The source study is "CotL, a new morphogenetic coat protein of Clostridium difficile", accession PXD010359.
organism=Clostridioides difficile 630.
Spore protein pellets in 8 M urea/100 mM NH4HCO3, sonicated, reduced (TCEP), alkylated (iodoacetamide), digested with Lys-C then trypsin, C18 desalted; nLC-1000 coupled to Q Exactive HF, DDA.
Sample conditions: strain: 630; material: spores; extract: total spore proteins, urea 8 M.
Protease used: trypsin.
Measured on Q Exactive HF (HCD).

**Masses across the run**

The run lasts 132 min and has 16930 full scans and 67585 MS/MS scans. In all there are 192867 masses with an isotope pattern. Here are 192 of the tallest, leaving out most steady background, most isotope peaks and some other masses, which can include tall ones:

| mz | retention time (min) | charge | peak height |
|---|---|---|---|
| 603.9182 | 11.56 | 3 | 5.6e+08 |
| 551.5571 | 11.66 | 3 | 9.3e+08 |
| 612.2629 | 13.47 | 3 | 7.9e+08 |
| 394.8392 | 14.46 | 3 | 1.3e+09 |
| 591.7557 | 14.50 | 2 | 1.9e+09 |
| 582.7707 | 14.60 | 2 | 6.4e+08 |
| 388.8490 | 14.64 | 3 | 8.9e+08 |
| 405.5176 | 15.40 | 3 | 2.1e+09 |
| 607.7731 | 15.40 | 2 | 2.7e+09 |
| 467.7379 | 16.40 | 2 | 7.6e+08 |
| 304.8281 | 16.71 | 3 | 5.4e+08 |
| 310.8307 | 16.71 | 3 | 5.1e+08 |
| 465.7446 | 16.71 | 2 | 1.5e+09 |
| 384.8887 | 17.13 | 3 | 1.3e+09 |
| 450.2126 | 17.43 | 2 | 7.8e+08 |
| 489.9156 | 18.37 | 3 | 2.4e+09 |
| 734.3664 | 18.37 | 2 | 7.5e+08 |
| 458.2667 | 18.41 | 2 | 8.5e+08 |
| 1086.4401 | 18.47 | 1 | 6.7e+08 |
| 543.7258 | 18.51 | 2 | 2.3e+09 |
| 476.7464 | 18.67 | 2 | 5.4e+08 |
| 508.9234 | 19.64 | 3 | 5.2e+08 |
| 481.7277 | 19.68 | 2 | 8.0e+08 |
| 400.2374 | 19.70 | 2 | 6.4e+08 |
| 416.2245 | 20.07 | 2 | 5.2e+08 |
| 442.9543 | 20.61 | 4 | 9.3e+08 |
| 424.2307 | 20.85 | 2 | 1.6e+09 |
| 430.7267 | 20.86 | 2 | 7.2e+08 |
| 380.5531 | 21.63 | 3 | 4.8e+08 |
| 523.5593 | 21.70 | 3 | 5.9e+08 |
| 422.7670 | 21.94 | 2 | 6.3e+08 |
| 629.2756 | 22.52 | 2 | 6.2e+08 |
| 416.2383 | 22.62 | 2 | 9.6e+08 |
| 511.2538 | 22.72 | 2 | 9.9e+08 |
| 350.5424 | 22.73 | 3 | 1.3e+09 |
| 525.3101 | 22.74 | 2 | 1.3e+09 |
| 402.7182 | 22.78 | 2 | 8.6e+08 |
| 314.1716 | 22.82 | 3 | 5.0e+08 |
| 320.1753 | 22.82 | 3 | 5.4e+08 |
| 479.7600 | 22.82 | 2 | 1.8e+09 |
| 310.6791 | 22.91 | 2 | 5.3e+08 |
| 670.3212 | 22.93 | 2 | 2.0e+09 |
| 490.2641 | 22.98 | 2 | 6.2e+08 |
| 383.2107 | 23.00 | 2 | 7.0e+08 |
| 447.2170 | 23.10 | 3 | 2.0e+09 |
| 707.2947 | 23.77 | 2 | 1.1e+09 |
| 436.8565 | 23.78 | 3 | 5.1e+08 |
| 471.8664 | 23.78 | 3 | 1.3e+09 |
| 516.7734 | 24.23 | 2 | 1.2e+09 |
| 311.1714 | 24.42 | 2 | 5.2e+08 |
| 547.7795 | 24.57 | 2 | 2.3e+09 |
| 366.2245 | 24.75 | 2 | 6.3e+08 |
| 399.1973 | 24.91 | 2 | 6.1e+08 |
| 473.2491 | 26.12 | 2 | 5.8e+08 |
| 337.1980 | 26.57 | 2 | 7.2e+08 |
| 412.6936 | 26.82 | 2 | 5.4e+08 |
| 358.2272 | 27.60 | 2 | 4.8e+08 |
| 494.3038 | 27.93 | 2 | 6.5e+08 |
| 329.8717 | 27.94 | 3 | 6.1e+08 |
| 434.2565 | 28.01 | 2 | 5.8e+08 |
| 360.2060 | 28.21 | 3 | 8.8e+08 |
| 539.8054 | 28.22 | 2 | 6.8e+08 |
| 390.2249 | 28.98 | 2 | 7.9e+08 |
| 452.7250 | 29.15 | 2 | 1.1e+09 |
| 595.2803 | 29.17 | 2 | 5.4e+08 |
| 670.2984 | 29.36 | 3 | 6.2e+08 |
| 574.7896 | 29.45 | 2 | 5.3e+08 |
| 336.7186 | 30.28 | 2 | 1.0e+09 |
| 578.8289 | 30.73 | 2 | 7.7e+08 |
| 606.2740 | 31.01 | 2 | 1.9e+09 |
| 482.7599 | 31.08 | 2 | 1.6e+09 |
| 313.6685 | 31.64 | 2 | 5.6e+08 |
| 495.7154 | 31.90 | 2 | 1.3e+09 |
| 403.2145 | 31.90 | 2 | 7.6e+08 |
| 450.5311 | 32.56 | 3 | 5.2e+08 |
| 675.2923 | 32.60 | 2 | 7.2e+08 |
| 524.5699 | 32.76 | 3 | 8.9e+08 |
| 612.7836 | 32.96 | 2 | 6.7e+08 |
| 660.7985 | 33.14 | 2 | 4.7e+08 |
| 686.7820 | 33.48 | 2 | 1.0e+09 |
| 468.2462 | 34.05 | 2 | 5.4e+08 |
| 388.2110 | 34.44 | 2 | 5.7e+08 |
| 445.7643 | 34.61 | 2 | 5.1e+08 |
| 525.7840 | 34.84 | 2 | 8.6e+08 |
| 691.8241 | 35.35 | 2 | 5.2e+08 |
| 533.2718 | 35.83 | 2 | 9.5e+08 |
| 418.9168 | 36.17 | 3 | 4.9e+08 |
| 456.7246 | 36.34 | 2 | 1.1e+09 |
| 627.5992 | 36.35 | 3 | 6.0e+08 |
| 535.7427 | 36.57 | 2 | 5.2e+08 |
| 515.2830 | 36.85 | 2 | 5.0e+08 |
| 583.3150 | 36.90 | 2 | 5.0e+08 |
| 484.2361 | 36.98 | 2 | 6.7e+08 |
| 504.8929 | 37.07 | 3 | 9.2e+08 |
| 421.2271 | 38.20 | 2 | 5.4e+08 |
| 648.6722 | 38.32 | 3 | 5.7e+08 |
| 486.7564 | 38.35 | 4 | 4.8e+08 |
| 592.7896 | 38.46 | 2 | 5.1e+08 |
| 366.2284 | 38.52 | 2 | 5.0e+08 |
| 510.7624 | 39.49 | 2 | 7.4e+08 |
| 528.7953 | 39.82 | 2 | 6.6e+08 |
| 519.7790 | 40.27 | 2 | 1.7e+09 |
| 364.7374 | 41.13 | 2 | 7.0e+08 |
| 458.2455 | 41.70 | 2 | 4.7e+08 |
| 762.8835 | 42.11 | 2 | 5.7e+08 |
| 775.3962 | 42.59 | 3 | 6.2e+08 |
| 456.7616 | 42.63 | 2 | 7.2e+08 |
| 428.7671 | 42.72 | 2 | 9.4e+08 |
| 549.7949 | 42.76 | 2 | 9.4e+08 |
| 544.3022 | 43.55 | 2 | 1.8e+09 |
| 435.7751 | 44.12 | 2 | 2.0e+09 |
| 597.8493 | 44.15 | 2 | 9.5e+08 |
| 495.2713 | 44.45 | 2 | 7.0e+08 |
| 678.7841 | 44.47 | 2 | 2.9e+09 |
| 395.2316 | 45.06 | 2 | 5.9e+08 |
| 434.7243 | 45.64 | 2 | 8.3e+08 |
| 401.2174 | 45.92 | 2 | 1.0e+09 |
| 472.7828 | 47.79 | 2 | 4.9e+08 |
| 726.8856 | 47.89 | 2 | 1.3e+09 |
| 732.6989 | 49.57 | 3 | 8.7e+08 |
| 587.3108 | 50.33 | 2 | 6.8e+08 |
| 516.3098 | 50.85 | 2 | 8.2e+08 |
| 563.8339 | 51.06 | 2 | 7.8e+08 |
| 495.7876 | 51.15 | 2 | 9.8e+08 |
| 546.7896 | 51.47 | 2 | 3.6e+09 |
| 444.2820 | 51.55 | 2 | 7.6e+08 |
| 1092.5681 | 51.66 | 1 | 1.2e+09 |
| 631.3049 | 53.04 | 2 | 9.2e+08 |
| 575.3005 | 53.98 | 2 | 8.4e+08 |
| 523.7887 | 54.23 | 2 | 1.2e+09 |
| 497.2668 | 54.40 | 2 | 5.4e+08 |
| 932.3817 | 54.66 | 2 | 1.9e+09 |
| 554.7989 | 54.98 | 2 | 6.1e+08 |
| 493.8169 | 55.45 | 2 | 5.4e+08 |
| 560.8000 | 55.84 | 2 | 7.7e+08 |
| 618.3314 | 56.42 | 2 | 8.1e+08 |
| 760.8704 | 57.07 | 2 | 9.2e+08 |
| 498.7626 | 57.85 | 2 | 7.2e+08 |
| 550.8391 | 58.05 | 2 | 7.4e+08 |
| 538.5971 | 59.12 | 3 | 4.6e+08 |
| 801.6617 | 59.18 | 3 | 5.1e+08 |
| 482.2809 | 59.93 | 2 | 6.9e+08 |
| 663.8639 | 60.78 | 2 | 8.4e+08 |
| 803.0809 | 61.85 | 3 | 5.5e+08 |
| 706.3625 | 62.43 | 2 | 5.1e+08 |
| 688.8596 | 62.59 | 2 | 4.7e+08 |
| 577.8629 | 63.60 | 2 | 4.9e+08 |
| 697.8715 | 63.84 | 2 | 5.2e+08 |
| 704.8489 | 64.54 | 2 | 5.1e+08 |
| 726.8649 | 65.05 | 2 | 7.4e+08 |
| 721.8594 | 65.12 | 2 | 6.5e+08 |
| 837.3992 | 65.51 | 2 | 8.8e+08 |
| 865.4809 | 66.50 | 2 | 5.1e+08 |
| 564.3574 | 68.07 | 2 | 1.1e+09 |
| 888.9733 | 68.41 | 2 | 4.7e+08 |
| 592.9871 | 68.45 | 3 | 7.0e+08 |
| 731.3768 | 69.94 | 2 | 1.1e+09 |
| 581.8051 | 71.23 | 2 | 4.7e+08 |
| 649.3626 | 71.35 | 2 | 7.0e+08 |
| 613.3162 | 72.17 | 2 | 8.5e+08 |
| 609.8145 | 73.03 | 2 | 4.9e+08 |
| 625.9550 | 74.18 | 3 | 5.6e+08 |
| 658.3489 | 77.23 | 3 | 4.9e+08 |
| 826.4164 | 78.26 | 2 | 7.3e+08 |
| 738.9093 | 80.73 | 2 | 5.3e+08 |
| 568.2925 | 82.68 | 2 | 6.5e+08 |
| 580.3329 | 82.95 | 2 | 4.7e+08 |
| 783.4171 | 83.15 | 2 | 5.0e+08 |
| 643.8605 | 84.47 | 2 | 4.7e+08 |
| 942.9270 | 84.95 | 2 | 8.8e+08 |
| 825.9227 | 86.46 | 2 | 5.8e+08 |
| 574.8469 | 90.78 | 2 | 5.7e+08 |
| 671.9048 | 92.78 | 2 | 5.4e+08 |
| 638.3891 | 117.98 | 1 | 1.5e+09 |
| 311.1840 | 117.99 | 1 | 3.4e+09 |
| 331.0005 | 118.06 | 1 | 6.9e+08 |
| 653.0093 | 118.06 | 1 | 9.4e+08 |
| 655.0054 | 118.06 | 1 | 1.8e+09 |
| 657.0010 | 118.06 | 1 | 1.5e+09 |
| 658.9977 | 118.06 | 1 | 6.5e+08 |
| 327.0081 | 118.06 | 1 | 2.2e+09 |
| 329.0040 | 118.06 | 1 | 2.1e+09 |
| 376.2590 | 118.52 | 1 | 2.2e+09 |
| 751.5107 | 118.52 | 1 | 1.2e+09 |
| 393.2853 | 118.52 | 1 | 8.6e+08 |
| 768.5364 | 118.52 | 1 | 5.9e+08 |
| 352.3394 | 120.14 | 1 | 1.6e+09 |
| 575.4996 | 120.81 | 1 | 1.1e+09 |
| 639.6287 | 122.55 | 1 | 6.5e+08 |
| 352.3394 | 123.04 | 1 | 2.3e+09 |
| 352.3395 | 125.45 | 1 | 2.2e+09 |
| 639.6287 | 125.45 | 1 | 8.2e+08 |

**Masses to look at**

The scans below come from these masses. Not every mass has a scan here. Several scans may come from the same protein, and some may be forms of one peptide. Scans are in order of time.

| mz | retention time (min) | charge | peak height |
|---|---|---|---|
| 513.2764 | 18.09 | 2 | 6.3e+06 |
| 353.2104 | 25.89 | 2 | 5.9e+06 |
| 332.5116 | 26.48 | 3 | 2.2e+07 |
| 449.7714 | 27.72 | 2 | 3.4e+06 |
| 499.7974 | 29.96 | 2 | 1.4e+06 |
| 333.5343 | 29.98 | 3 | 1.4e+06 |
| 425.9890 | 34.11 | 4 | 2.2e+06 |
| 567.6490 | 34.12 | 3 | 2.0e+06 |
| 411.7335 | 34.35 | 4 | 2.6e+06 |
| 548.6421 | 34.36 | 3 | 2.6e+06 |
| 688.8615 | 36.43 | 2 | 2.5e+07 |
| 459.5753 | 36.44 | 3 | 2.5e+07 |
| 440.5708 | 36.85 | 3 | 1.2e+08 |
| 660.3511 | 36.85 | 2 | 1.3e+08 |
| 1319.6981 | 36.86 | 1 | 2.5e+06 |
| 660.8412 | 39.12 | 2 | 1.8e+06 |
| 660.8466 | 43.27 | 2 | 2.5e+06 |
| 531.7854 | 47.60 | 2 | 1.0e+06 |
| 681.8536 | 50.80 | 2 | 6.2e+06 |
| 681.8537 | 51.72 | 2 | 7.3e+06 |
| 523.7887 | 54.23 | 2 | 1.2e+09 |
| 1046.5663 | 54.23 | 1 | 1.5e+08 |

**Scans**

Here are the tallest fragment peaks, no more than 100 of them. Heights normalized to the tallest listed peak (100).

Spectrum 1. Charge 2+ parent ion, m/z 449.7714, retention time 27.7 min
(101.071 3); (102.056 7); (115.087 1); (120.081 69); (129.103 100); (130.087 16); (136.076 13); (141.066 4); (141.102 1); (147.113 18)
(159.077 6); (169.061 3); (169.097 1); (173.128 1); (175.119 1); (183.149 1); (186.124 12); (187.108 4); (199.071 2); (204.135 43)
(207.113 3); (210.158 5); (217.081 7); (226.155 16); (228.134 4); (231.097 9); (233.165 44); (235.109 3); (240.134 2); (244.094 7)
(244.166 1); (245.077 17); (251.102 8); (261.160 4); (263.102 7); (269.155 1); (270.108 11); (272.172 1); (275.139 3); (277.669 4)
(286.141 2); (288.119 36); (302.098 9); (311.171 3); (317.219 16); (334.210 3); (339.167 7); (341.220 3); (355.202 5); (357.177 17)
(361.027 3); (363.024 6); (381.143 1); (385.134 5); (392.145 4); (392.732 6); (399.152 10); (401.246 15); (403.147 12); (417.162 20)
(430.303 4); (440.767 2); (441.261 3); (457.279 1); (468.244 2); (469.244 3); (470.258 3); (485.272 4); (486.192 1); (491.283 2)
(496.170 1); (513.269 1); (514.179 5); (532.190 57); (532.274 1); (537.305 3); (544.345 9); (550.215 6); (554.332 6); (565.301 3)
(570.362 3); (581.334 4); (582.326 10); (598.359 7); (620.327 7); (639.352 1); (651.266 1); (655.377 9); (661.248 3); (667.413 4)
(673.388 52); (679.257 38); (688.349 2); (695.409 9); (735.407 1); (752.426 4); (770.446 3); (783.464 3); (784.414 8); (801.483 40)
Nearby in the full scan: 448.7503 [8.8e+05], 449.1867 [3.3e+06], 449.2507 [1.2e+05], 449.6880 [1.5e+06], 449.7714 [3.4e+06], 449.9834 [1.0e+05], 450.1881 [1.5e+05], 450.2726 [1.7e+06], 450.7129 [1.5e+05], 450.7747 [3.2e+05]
Labelled peaks: y1 147.11 | y2 204.14 | y3 317.22 | y4 430.30 | y5 544.35 | y6 673.39 | y7 801.48 | y7^2 401.25 | b2 226.16 | b3 355.20 | b4 469.24 | b5 582.33 | b6 695.41 | b7 752.43 | y1-H2O 129.10 | y1-NH3 130.09 | y2-H2O 186.12 | y2-NH3 187.11 | y6-H2O 655.38 | y7-NH3^2 392.73 | b5-NH3 565.30 | b7-NH3 735.41 | a5 554.33 | a6 667.41 | precursor-H2O^2 440.77 | precursor-NH3^2 441.26 | internal ENL-H2O 339.17 | internal NLL 341.22 | internal ENL 357.18 | internal ENLL 470.26 | internal KENL 485.27 | E immonium 102.06
Best candidate: PKENLLGK
Estimated confidence: very high, 99%
From: Acyl-CoA dehydrogenase, short-chain specific (acdB, Q188I5)

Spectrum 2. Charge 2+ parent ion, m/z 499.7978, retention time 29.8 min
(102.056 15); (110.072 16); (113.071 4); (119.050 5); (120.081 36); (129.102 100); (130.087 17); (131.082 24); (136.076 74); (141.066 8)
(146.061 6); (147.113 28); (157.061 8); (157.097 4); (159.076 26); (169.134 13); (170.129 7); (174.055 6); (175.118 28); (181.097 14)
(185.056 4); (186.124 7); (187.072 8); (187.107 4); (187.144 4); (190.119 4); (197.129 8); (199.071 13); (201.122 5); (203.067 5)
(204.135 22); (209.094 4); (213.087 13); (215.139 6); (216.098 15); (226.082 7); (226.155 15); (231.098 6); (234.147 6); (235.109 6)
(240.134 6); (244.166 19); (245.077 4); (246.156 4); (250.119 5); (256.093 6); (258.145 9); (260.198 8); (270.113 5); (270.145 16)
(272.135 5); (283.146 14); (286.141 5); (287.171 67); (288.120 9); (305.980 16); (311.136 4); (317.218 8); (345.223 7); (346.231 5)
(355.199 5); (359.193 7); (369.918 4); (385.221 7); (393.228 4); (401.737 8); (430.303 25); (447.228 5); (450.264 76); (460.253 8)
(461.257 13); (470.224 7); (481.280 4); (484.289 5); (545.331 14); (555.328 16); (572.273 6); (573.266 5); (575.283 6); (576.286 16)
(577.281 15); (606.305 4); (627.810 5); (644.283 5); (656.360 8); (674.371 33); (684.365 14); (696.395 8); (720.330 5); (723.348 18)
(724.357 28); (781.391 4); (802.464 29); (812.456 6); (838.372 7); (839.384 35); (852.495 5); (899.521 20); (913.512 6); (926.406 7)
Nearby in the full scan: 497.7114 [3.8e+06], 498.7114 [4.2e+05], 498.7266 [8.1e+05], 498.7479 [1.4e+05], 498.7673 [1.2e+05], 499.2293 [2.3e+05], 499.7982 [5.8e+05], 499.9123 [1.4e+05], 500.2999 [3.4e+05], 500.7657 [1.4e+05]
Against scan 1, this peptide measures about 100.05 Da heavier. The peaks in common include that scan's y1, y2, y3 and y4.
Labelled peaks: y1 147.11 | y2 204.14 | y3 317.22 | y4 430.30 | y5 545.33 | y6 674.37 | y7 802.46 | y7^2 401.74 | y8 899.52 | y8^2 450.26 | b2 197.13 | y1-H2O 129.10 | y1-NH3 130.09 | y2-H2O 186.12 | y2-NH3 187.11 | y6-H2O 656.36 | y7-NH3^2 393.23 | a2 169.13 | internal PKE 355.20 | internal PKEN(deam) 470.22 | internal PKEN(deam)LL 696.40 | E immonium 102.06
Best candidate: VPKEN(deam)LLGK
Estimated confidence: very high, 99%
From: Acyl-CoA dehydrogenase, short-chain specific (acdB, Q188I5)

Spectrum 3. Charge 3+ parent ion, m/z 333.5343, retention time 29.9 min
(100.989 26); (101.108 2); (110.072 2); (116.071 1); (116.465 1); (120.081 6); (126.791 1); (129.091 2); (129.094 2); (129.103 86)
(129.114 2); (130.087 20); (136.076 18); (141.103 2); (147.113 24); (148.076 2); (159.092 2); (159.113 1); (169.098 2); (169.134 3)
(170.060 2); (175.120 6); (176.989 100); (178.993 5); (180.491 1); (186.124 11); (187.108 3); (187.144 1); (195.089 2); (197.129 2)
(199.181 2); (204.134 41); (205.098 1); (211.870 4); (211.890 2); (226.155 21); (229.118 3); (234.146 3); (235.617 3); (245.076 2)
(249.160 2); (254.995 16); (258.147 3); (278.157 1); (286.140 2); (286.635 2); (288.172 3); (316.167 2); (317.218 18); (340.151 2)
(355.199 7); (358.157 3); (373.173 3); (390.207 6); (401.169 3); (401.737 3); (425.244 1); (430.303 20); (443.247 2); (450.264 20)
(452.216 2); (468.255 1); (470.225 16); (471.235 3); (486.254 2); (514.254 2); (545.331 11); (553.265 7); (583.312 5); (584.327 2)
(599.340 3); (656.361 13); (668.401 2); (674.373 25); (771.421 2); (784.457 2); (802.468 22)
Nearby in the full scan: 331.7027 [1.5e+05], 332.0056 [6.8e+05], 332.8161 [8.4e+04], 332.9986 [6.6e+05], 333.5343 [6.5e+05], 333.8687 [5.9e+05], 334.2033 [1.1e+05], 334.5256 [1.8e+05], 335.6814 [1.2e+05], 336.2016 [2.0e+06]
The same neutral mass as scan 2, in a different charge state and at about the same time. Recurring here: that scan's y2, y3, y4, y5, y6, y7, y7^2 and y8^2.
Labelled peaks: y1 147.11 | y2 204.13 | y3 317.22 | y3^2 159.11 | y4 430.30 | y5 545.33 | y6 674.37 | y7 802.47 | y7^2 401.74 | y8^2 450.26 | b2 197.13 | y1-H2O 129.10 | y1-NH3 130.09 | y2-H2O 186.12 | y2-NH3 187.11 | y6-H2O 656.36 | y7-H2O 784.46 | a2 169.13 | internal PKE 355.20 | internal KEN(deam) 373.17 | internal PKEN(deam) 470.23 | internal KEN(deam)L 486.25 | internal PKEN(deam)L 583.31 | K immonium 101.11
Best candidate: VPKEN(deam)LLGK
Estimated confidence: very high, 99%
From: Acyl-CoA dehydrogenase, short-chain specific (acdB, Q188I5)

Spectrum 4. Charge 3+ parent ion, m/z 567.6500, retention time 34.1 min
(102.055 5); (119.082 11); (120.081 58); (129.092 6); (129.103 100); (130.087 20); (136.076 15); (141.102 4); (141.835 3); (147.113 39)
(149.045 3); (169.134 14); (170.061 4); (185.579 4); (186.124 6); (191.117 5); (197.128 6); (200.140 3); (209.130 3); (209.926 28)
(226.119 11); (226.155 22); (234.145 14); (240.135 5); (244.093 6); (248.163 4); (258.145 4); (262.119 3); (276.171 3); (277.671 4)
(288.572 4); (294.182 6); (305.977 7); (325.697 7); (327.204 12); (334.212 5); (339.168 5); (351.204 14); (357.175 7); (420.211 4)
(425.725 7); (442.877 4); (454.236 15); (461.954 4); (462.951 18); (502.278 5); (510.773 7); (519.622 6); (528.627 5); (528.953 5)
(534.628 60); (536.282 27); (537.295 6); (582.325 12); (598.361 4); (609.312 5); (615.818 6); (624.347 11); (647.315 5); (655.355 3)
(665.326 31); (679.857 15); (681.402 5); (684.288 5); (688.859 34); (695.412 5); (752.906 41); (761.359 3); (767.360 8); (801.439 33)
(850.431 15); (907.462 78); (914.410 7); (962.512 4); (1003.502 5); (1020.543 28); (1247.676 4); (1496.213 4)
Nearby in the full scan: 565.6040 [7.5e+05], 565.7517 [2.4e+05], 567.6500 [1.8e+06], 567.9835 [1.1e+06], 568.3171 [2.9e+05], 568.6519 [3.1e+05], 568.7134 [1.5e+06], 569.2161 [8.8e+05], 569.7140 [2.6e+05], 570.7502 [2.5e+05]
Compared with scan 3, the neutral mass is about 702.35 Da heavier. The peaks in common include scan 3's b2 and y1. Shifted by that mass, divided by the ion's charge: scan 3's y5 to 1247.68 (y11 here), y7^2 to 752.91 (y13^2 here), y8^2 to 801.44 (y14^2 here).
Labelled peaks: y1 147.11 | y2 294.18 | y3 351.20 | y4^2 240.14 | y5 536.28 | y6 665.33 | y7 850.43 | y7^2 425.73 | y8 907.46 | y8^2 454.24 | y9 1020.54 | y9^2 510.77 | y11 1247.68 | y11^2 624.35 | y12^2 688.86 | y13^2 752.91 | y13^3 502.28 | y14^2 801.44 | y14^3 534.63 | b2 197.13 | b6 681.40 | y1-H2O 129.10 | y1-NH3 130.09 | y2-H2O 276.17 | y6-H2O 647.32 | y9-NH3 1003.50 | y11-NH3^2 615.82 | y12-H2O^2 679.86 | a2 169.13 | internal PK 226.16 | internal EN 244.09 | internal KE 258.15 | internal ENL-H2O 339.17 | internal ENL 357.18 | internal PKENL 582.33 | internal PKENLL 695.41 | E immonium 102.06 | F immonium 120.08
Best candidate: VPKENLLGK(cam)EGQGFK
Estimated confidence: high, 90%
From: Acyl-CoA dehydrogenase, short-chain specific (acdB, Q188I5)

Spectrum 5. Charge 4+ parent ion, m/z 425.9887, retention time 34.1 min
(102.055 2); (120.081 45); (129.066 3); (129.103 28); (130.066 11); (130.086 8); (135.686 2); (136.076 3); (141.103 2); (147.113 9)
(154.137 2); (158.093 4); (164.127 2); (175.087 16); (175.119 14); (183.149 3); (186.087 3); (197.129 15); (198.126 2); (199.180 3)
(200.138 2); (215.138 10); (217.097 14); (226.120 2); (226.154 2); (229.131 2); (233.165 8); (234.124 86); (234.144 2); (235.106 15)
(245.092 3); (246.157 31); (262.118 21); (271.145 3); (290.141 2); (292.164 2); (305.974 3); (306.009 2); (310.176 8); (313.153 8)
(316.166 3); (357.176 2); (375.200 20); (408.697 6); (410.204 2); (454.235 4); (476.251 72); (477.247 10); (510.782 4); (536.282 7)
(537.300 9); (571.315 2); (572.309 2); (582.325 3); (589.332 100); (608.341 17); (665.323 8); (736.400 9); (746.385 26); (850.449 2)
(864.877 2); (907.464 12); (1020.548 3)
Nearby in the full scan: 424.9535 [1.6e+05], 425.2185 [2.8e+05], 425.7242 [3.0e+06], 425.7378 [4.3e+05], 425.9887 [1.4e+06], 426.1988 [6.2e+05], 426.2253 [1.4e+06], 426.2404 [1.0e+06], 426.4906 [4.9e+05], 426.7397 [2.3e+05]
Same neutral mass as scan 4, in a different charge state and at about the same time. Shared peaks include scan 4's y1, y5, y6, y7, y8, y8^2, y9 and y9^2.
Labelled peaks: y1 147.11 | y5 536.28 | y6 665.32 | y7 850.45 | y8 907.46 | y8^2 454.24 | y9 1020.55 | y9^2 510.78 | b2 197.13 | y1-H2O 129.10 | y1-NH3 130.09 | E immonium 102.06 | F immonium 120.08
Best candidate: VPKENLLGK(cam)EGQGFK
Estimated confidence: moderate, 75%
From: Acyl-CoA dehydrogenase, short-chain specific (acdB, Q188I5), if the peptide is right

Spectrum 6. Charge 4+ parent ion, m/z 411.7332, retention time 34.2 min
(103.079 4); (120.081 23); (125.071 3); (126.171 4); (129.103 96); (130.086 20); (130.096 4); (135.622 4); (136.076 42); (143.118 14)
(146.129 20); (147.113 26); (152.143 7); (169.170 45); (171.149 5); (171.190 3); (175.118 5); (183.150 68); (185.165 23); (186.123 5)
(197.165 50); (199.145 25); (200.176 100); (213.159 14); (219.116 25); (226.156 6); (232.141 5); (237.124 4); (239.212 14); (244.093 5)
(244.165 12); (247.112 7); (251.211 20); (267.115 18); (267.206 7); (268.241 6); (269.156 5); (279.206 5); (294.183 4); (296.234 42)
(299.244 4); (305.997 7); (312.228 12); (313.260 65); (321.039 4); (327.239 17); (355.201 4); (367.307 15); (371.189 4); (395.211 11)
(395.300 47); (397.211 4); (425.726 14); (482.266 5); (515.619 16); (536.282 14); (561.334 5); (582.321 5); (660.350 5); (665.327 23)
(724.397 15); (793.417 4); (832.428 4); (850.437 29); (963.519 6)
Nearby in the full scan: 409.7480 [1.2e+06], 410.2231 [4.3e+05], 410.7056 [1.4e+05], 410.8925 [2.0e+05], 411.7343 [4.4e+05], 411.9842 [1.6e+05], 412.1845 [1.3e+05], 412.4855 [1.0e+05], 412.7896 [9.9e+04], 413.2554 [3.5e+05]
Against scan 4, this peptide measures about 57.02 Da lighter. Recurring here: that scan's y1, y2, y5 and y6. Shifted by that mass, divided by the ion's charge: that scan's y7 to 793.42, y7^2 to 397.21, y8 to 850.44, y8^2 to 425.73, y9 to 963.52.
Labelled peaks: y1 147.11 | y2 294.18 | y5 536.28 | y6 665.33 | y7 793.42 | y7^2 397.21 | y8 850.44 | y8^2 425.73 | y9 963.52 | y9^2 482.27 | y12^2 660.35 | y13^2 724.40 | y14^3 515.62 | y1-H2O 129.10 | y1-NH3 130.09 | y8-H2O 832.43 | F immonium 120.08
Best candidate: VPKENLLGKEGQGFK
Estimated confidence: very high, 99%
From: Acyl-CoA dehydrogenase, short-chain specific (acdB, Q188I5)

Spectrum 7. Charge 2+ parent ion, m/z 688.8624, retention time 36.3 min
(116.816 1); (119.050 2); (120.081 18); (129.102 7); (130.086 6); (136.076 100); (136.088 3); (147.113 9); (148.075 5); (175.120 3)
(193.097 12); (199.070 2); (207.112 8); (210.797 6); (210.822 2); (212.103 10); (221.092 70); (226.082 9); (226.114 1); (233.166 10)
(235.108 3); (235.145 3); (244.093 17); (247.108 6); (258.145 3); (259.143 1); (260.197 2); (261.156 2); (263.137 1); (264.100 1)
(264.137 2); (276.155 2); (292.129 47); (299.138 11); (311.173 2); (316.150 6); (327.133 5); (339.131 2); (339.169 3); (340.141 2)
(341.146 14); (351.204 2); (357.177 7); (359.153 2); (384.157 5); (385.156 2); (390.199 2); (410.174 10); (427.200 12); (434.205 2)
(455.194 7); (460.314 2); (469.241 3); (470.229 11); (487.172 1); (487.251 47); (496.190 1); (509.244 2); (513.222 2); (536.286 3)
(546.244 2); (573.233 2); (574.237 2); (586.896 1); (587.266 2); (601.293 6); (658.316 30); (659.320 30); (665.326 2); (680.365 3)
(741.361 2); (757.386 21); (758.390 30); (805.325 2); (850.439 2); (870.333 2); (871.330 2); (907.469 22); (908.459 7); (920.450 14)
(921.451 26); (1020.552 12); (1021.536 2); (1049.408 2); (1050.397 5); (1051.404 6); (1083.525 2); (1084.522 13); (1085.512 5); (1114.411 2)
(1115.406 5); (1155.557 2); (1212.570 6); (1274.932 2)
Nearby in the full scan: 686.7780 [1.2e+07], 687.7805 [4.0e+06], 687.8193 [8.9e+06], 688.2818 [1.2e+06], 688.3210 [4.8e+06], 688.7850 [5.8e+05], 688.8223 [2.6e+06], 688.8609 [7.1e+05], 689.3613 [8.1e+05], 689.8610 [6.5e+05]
Labelled peaks: y1 147.11 | y3 351.20 | y5 536.29 | y6 665.33 | y7 850.44 | y8 907.47 | y9 1020.55 | b2 244.09 | b3 357.18 | b10 1083.53 | y1-H2O 129.10 | y1-NH3 130.09 | b2-H2O 226.08 | b3-H2O 339.17 | F immonium 120.08
Best candidate: ENLLGK(cam)EGQGFK
Estimated confidence: low, 40%
From: Acyl-CoA dehydrogenase, short-chain specific (acdB, Q188I5), if the peptide is right

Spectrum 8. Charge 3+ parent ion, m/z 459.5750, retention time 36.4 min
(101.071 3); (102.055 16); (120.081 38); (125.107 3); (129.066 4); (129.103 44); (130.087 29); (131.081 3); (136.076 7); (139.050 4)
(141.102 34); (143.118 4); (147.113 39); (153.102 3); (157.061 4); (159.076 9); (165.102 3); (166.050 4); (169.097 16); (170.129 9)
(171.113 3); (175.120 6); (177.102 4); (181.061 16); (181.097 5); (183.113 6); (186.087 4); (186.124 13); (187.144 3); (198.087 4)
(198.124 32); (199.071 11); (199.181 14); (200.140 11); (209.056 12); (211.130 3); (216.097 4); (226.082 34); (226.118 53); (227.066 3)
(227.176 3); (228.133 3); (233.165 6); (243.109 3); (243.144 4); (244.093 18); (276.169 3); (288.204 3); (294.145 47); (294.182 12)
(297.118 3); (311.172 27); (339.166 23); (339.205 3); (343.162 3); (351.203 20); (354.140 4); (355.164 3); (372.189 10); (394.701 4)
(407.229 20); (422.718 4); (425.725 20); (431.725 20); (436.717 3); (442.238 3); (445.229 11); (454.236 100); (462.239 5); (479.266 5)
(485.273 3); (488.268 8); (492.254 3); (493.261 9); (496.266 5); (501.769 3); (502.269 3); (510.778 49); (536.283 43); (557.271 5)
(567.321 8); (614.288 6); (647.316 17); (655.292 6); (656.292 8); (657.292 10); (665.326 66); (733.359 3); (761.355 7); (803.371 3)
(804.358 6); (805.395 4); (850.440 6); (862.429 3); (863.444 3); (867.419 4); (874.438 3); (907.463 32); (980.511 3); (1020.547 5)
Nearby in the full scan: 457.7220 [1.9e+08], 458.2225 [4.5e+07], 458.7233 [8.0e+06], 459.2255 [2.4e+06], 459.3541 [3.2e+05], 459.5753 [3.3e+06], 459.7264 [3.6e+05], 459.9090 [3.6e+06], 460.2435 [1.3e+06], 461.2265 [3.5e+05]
Against scan 6, this peptide measures about 267.20 Da lighter. Shared peaks include that scan's y1, y2, y5 and y6.
Labelled peaks: y1 147.11 | y2 294.18 | y3 351.20 | y4 479.27 | y5 536.28 | y6 665.33 | y7 850.44 | y7^2 425.73 | y8 907.46 | y8^2 454.24 | y9 1020.55 | y9^2 510.78 | y10^2 567.32 | b2 244.09 | y1-H2O 129.10 | y1-NH3 130.09 | y2-H2O 276.17 | y4-NH3 462.24 | y6-H2O 647.32 | y8-H2O^2 445.23 | y9-H2O^2 501.77 | y9-NH3^2 502.27 | b2-H2O 226.08 | b2-NH3 227.07 | b3-H2O 339.17 | a1 102.06 | a2 216.10 | internal LG-CO 143.12 | internal LG 171.11 | internal GQ 186.09 | internal LL-CO 199.18 | internal NL-CO 200.14 | internal LL 227.18 | internal NL 228.13 | internal GQG 243.11 | internal GK(cam) 243.14 | internal GK(cam)E 372.19 | internal LGK(cam)E 485.27 | Q immonium 101.07 | F immonium 120.08
Best candidate: ENLLGK(cam)EGQGFK
Estimated confidence: high, 90%
From: Acyl-CoA dehydrogenase, short-chain specific (acdB, Q188I5)

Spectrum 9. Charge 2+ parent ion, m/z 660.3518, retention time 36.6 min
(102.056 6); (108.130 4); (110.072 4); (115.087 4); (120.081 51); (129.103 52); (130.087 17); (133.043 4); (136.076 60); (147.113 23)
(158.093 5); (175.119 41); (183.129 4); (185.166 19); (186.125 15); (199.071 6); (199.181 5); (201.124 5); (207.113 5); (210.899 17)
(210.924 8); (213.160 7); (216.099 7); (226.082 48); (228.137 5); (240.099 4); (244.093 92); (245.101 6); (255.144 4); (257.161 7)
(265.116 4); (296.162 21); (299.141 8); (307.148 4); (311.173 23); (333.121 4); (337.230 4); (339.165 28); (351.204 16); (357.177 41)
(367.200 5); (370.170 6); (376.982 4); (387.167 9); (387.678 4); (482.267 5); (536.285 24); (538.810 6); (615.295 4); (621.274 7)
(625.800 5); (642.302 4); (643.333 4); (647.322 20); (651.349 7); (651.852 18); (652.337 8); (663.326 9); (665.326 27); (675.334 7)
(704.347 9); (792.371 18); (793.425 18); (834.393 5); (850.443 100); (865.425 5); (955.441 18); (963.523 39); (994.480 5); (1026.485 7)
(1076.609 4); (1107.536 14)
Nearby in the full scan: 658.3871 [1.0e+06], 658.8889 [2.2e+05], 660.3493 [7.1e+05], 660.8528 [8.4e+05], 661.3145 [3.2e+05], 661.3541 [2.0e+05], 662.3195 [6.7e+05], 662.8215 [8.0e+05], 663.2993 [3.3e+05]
Compared with scan 8, this peptide measures about 57.01 Da lighter. The peaks in common include that scan's b2, y1, y3, y5 and y6. Moved by the same mass, divided by the ion's charge: that scan's y7 to 793.43, y8 to 850.44, y9 to 963.52, y9^2 to 482.27, y10^2 to 538.81.
Labelled peaks: y1 147.11 | y3 351.20 | y5 536.29 | y6 665.33 | y7 793.43 | y8 850.44 | y9 963.52 | y9^2 482.27 | y10 1076.61 | y10^2 538.81 | b2 244.09 | b3 357.18 | y1-H2O 129.10 | y1-NH3 130.09 | y6-H2O 647.32 | b2-H2O 226.08 | b3-H2O 339.17 | a1 102.06 | a2 216.10 | precursor-H2O^2 651.35 | internal GK 186.13 | F immonium 120.08
Best candidate: ENLLGKEGQGFK
Estimated confidence: very high, 99%
From: Acyl-CoA dehydrogenase, short-chain specific (acdB, Q188I5)

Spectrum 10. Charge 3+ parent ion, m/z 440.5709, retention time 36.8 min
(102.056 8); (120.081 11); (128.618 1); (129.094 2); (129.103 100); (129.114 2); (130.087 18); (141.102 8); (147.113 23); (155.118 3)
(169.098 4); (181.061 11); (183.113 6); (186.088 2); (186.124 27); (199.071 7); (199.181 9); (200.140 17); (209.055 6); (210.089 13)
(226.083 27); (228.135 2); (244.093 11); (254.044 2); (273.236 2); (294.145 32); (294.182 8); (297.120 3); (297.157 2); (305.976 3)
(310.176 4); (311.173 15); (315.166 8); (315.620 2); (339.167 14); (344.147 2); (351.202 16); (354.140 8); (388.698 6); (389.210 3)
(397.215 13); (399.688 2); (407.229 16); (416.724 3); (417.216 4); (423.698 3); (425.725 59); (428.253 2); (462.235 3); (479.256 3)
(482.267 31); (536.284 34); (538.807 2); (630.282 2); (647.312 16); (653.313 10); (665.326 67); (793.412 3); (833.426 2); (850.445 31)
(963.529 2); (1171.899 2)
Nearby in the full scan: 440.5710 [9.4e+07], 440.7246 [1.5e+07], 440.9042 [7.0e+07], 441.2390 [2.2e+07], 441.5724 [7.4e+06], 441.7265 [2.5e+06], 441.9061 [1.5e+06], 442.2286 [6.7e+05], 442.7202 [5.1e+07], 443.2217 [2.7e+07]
Same neutral mass as scan 9, at another charge and at about the same time. Shared peaks include scan 9's y1, y3, y5, y6, y8, y9, y9^2 and y10^2.
Labelled peaks: y1 147.11 | y2 294.18 | y3 351.20 | y4 479.26 | y5 536.28 | y6 665.33 | y7^2 397.22 | y8 850.45 | y8^2 425.73 | y9 963.53 | y9^2 482.27 | y10^2 538.81 | b2 244.09 | y1-H2O 129.10 | y1-NH3 130.09 | y4-NH3 462.24 | y6-H2O 647.31 | y7-NH3^2 388.70 | y8-H2O^2 416.72 | y8-NH3^2 417.22 | b2-H2O 226.08 | b3-H2O 339.17 | a1 102.06 | internal GQ 186.09 | internal GK 186.12 | internal NL-CO 200.14 | internal NL 228.14 | internal GKE-H2O 297.16 | internal GKE 315.17 | internal LGKE 428.25 | F immonium 120.08
Best candidate: ENLLGKEGQGFK
Estimated confidence: very high, 99%
From: Acyl-CoA dehydrogenase, short-chain specific (acdB, Q188I5)

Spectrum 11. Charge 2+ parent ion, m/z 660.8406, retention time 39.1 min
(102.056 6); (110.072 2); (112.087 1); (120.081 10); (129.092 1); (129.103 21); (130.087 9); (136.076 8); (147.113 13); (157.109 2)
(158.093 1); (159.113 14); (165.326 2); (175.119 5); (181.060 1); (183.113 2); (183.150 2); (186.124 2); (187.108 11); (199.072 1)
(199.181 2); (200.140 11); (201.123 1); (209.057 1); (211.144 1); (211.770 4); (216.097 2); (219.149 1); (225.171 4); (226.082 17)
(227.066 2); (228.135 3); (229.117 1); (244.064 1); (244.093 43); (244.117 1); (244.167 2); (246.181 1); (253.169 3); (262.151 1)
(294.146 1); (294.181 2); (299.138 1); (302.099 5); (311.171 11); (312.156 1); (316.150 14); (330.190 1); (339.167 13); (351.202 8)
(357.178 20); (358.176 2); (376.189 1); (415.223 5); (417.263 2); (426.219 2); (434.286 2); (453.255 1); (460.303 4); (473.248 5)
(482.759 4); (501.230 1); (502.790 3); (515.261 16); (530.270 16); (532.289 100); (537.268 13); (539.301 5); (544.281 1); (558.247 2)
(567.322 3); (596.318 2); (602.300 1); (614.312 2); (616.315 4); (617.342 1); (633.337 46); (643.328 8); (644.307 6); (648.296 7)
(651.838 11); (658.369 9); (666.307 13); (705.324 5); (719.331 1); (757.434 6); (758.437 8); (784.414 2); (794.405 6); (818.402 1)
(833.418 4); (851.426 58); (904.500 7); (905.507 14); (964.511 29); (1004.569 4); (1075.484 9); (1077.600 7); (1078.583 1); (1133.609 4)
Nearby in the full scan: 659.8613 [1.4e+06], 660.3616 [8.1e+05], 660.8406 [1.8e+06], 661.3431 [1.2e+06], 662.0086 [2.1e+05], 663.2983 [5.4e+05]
Against scan 10, the neutral mass is about 0.98 Da heavier. Shared peaks include that scan's b2, y1, y2 and y3. Moved by the same mass, divided by the ion's charge: that scan's y5 to 537.27, y6 to 666.31, y8 to 851.43, y8^2 to 426.22, y9 to 964.51.
Labelled peaks: y1 147.11 | y2 294.18 | y3 351.20 | y5 537.27 | y6 666.31 | y7 794.41 | y8 851.43 | y8^2 426.22 | y9 964.51 | y9^2 482.76 | y10 1077.60 | y10^2 539.30 | y11^2 596.32 | b2 244.09 | b3 357.18 | b7 784.41 | y1-H2O 129.10 | y1-NH3 130.09 | y6-H2O 648.30 | y8-H2O 833.42 | b2-H2O 226.08 | b2-NH3 227.07 | b3-H2O 339.17 | a1 102.06 | a2 216.10 | precursor-H2O^2 651.84 | internal GK 186.12 | internal NL-CO 200.14 | internal NL 228.14 | F immonium 120.08
Best candidate: ENLLGKEGQ(deam)GFK
Estimated confidence: very high, 98%
From: Acyl-CoA dehydrogenase, short-chain specific (acdB, Q188I5)

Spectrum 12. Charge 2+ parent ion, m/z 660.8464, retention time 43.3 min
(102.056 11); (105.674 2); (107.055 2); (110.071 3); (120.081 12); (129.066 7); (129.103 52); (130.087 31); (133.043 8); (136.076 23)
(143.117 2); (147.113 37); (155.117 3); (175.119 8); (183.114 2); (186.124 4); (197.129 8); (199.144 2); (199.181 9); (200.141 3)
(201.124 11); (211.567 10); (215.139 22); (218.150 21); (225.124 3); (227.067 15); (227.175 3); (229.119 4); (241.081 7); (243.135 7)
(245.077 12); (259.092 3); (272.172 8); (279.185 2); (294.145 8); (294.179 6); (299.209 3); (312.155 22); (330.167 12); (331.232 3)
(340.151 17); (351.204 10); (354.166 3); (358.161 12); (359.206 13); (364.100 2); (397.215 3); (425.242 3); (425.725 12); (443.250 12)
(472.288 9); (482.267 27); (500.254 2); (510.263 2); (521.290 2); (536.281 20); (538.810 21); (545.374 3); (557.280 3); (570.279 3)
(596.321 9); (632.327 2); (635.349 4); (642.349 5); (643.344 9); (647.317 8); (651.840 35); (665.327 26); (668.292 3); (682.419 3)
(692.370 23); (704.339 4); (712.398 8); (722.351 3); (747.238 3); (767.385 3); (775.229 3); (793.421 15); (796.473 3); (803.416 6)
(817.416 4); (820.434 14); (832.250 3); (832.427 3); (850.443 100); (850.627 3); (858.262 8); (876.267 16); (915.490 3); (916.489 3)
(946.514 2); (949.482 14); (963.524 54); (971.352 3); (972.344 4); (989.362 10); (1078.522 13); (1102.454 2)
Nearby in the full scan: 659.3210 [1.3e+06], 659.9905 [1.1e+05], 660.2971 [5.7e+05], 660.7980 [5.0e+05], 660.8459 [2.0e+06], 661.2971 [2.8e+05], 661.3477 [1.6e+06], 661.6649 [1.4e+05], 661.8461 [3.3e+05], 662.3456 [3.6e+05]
Same precursor as scan 11, but 4 min later. A modification may sit on another residue here, which would move the fragments between the two sites. Recurring here: that scan's y1, y2, y3 and y11^2.
Labelled peaks: y1 147.11 | y2 294.18 | y3 351.20 | y5 536.28 | y6 665.33 | y7 793.42 | y7^2 397.22 | y8 850.44 | y8^2 425.73 | y9 963.52 | y9^2 482.27 | y10^2 538.81 | y11^2 596.32 | b2 245.08 | b3 358.16 | y1-H2O 129.10 | y1-NH3 130.09 | y6-H2O 647.32 | y8-H2O 832.43 | b2-H2O 227.07 | b3-H2O 340.15 | a1 102.06 | a3 330.17 | precursor-H2O^2 651.84 | internal GK 186.12 | internal LL-CO 199.18 | internal N(deam)L-CO 201.12 | internal LL 227.18 | internal N(deam)L 229.12 | internal LGK 299.21 | F immonium 120.08
Best candidate: EN(deam)LLGKEGQGFK
Estimated confidence: very high, 99%
From: Acyl-CoA dehydrogenase, short-chain specific (acdB, Q188I5)

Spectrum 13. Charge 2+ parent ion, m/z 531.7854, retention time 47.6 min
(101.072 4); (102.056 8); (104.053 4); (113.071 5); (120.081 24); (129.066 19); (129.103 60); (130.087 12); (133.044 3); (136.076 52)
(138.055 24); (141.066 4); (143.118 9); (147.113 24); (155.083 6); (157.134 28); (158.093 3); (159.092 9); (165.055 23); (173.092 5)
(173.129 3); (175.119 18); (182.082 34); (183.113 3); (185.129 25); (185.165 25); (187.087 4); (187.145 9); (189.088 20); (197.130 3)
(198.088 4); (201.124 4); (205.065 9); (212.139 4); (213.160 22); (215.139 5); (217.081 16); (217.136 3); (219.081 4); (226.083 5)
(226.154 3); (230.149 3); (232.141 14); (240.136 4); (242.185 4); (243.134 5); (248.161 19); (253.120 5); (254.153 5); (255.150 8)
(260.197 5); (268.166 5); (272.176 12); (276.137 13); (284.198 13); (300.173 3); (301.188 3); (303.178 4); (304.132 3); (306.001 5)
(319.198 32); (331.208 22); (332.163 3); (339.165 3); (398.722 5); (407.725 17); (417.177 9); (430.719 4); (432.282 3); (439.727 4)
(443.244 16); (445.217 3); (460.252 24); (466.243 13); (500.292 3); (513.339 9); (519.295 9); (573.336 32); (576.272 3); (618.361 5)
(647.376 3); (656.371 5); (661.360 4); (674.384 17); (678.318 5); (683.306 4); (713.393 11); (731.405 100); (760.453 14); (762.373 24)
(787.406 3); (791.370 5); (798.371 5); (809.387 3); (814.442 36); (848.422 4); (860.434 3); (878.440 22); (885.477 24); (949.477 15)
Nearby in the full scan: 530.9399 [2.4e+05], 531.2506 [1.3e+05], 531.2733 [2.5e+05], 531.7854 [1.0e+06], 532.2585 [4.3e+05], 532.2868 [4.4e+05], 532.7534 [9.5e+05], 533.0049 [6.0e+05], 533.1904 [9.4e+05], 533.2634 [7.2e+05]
Labelled peaks: y1 175.12 | y2 232.14 | y3 331.21 | y4 460.25 | y5 573.34 | y6 674.38 | y7 731.41 | y8 878.44 | y8^2 439.73 | y9 949.48 | b2 185.13 | b3 332.16 | y1-NH3 158.09 | y6-H2O 656.37 | y7-H2O 713.39 | y8-CH4SO 814.44 | y8-H2O 860.43 | y8-CH4SO^2 407.73 | y8-H2O^2 430.72 | y9-CH4SO 885.48 | b3-CH4SO 268.17 | a2 157.13 | E immonium 102.06 | M immonium 104.05
Best candidate: IAM(ox)GTLEVGR
Estimated confidence: very high, 99%
From: Acyl-CoA dehydrogenase, short-chain specific (acdB, Q188I5)

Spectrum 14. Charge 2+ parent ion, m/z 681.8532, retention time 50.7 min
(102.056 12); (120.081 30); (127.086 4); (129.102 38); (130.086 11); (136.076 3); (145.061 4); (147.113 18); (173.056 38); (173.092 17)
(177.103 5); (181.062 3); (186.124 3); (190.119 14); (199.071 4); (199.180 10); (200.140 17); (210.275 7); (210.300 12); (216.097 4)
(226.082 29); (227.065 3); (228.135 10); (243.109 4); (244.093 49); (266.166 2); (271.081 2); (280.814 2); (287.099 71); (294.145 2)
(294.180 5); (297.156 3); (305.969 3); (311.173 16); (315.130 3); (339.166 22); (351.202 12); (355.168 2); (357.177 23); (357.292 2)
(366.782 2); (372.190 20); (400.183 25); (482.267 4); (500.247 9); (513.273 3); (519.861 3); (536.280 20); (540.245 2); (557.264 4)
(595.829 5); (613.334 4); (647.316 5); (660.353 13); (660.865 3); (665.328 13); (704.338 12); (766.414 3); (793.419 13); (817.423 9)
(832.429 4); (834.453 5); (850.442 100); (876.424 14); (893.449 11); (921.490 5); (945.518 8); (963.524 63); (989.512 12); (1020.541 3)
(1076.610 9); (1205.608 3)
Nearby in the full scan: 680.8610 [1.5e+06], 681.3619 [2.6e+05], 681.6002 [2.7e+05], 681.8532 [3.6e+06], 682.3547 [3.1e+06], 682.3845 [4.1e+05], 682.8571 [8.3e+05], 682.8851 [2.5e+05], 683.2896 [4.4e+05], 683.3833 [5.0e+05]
Against scan 8, this peptide measures about 14.01 Da lighter. Shared peaks include that scan's y1, y2, y3, y5 and y6.
Labelled peaks: y1 147.11 | y2 294.18 | y3 351.20 | y5 536.28 | y6 665.33 | y7 793.42 | y8 850.44 | y9 963.52 | y9^2 482.27 | y10 1076.61 | y11^2 595.83 | b1 173.06 | b2 287.10 | b3 400.18 | b4 513.27 | y1-H2O 129.10 | y1-NH3 130.09 | y6-H2O 647.32 | y8-H2O 832.43 | y9-H2O 945.52 | a1 145.06 | a3 372.19 | internal GK 186.12 | internal NL-CO 200.14 | internal NL 228.14 | internal GQG 243.11 | internal EGQ 315.13 | E immonium 102.06 | F immonium 120.08
Best candidate: (carb)-ENLLGKEGQGFK
Estimated confidence: high, 90%
From: Acyl-CoA dehydrogenase, short-chain specific (acdB, Q188I5)

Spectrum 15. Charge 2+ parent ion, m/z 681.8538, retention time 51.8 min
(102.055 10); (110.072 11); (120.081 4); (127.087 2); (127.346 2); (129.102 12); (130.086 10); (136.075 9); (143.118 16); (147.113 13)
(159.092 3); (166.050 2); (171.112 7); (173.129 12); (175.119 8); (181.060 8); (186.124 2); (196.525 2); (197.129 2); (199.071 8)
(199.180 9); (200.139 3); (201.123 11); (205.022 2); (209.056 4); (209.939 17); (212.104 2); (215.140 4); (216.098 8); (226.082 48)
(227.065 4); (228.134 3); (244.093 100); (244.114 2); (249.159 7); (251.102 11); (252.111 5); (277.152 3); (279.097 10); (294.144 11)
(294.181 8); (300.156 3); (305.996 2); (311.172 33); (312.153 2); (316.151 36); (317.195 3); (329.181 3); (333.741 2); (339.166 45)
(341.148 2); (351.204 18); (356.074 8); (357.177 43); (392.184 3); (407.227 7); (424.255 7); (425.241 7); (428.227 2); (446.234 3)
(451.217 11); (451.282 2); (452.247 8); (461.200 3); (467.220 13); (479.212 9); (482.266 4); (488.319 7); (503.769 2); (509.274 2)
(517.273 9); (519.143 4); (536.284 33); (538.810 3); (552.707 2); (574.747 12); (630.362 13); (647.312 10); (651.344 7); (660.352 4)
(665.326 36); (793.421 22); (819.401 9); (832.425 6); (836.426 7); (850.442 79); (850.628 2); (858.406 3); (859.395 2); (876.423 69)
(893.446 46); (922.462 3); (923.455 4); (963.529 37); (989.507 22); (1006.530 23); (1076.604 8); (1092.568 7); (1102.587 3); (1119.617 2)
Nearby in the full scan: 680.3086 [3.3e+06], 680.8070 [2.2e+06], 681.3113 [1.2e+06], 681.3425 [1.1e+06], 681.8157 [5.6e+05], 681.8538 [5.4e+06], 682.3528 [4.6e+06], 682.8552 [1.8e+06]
Same precursor as scan 14. A modification may sit on another residue here, which would move the fragments between the two sites. The peaks in common include scan 14's y1, y2, y3, y5 and y6.
Labelled peaks: y1 147.11 | y2 294.18 | y3 351.20 | y5 536.28 | y6 665.33 | y7 836.43 | y8 893.45 | y9 1006.53 | y9^2 503.77 | y10 1119.62 | b2 244.09 | b3 357.18 | y1-H2O 129.10 | y1-NH3 130.09 | y2-NH3 277.15 | y6-H2O 647.31 | y7-NH3 819.40 | y8-NH3 876.42 | y9-NH3 989.51 | y10-NH3 1102.59 | b2-H2O 226.08 | b2-NH3 227.07 | b3-H2O 339.17 | b4-H2O 452.25 | b5-H2O 509.27 | a1 102.06 | a2 216.10 | a3 329.18 | internal LG-CO 143.12 | internal LG 171.11 | internal NL-CO 200.14 | internal NL 228.13 | F immonium 120.08
Best candidate: ENLLGK(carb)EGQGFK
Estimated confidence: high, 90%
From: Acyl-CoA dehydrogenase, short-chain specific (acdB, Q188I5)

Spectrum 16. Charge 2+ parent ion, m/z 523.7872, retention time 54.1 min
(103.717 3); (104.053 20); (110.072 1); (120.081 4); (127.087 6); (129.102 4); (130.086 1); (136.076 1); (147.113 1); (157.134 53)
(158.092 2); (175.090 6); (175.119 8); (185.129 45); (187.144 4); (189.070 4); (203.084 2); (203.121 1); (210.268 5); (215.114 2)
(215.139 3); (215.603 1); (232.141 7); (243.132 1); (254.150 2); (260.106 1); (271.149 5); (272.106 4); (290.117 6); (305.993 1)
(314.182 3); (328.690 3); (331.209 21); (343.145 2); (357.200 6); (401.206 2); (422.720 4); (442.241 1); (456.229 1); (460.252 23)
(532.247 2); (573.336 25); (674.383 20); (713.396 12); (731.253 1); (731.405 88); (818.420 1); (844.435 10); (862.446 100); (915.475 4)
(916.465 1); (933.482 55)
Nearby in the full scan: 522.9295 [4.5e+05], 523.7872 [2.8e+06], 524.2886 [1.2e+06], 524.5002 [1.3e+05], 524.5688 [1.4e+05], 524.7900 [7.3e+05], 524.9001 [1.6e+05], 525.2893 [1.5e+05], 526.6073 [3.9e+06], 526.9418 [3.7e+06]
Compared with scan 13, this peptide measures about 16.00 Da lighter. The peaks in common include scan 13's b2, y1, y2, y3, y4, y5, y6 and y7. Shifted by that mass: scan 13's y8 to 862.45, y9 to 933.48.
Labelled peaks: y1 175.12 | y2 232.14 | y3 331.21 | y4 460.25 | y5 573.34 | y6 674.38 | y7 731.41 | y8 862.45 | y9 933.48 | b2 185.13 | y1-NH3 158.09 | y2-NH3 215.11 | y3-NH3 314.18 | y4-H2O 442.24 | y6-H2O^2 328.69 | y7-H2O 713.40 | y7-H2O^2 357.20 | y8-H2O 844.44 | y8-H2O^2 422.72 | y9-H2O 915.48 | y9-NH3 916.47 | b5-H2O 456.23 | a2 157.13 | internal AM-CO 175.09 | internal TL-CO 187.14 | internal MG 189.07 | internal AM 203.08 | internal TL 215.14 | internal LE 243.13 | internal AMG 260.11 | internal MGT-H2O 272.11 | internal MGT 290.12 | internal GTLE 401.21 | M immonium 104.05
Best candidate: IAMGTLEVGR
Estimated confidence: very high, 99%
From: Acyl-CoA dehydrogenase, short-chain specific (acdB, Q188I5)

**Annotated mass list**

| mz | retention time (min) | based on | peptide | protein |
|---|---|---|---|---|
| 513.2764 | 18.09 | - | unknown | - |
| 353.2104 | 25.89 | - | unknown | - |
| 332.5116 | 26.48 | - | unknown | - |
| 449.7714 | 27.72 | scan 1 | PKENLLGK | acdB |
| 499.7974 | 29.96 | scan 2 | VPKEN(deam)LLGK | acdB |
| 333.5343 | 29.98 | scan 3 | VPKEN(deam)LLGK | acdB |
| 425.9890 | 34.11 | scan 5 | VPKENLLGK(cam)EGQGFK (uncertain) | acdB, if the peptide is right |
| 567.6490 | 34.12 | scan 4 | VPKENLLGK(cam)EGQGFK | acdB |
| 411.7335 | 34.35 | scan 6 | VPKENLLGKEGQGFK | acdB |
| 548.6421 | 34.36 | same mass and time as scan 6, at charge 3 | VPKENLLGKEGQGFK | acdB |
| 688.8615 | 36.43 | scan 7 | ENLLGK(cam)EGQGFK (only a guess) | acdB, if the peptide is right |
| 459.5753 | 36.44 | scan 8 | ENLLGK(cam)EGQGFK | acdB |
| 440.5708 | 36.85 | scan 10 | ENLLGKEGQGFK | acdB |
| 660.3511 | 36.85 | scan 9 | ENLLGKEGQGFK | acdB |
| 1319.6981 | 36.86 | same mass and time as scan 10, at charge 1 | ENLLGKEGQGFK | acdB |
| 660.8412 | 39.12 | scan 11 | ENLLGKEGQ(deam)GFK | acdB |
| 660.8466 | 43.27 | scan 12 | EN(deam)LLGKEGQGFK | acdB |
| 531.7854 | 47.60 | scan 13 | IAM(ox)GTLEVGR | acdB |
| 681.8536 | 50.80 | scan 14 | (carb)-ENLLGKEGQGFK | acdB |
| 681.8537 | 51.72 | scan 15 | ENLLGK(carb)EGQGFK | acdB |
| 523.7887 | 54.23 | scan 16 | IAMGTLEVGR | acdB |
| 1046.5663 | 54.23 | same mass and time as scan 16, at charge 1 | IAMGTLEVGR | acdB |

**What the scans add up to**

- Scans 1, 2, 3, 4, 6, 8, 9, 10, 11, 12, 13, 14, 15 and 16: 5 peptides of Acyl-CoA dehydrogenase, short-chain specific (acdB, Q188I5). These scans cover residues 217-241 of its 377 residues. Scans 5 and 7 may belong here too.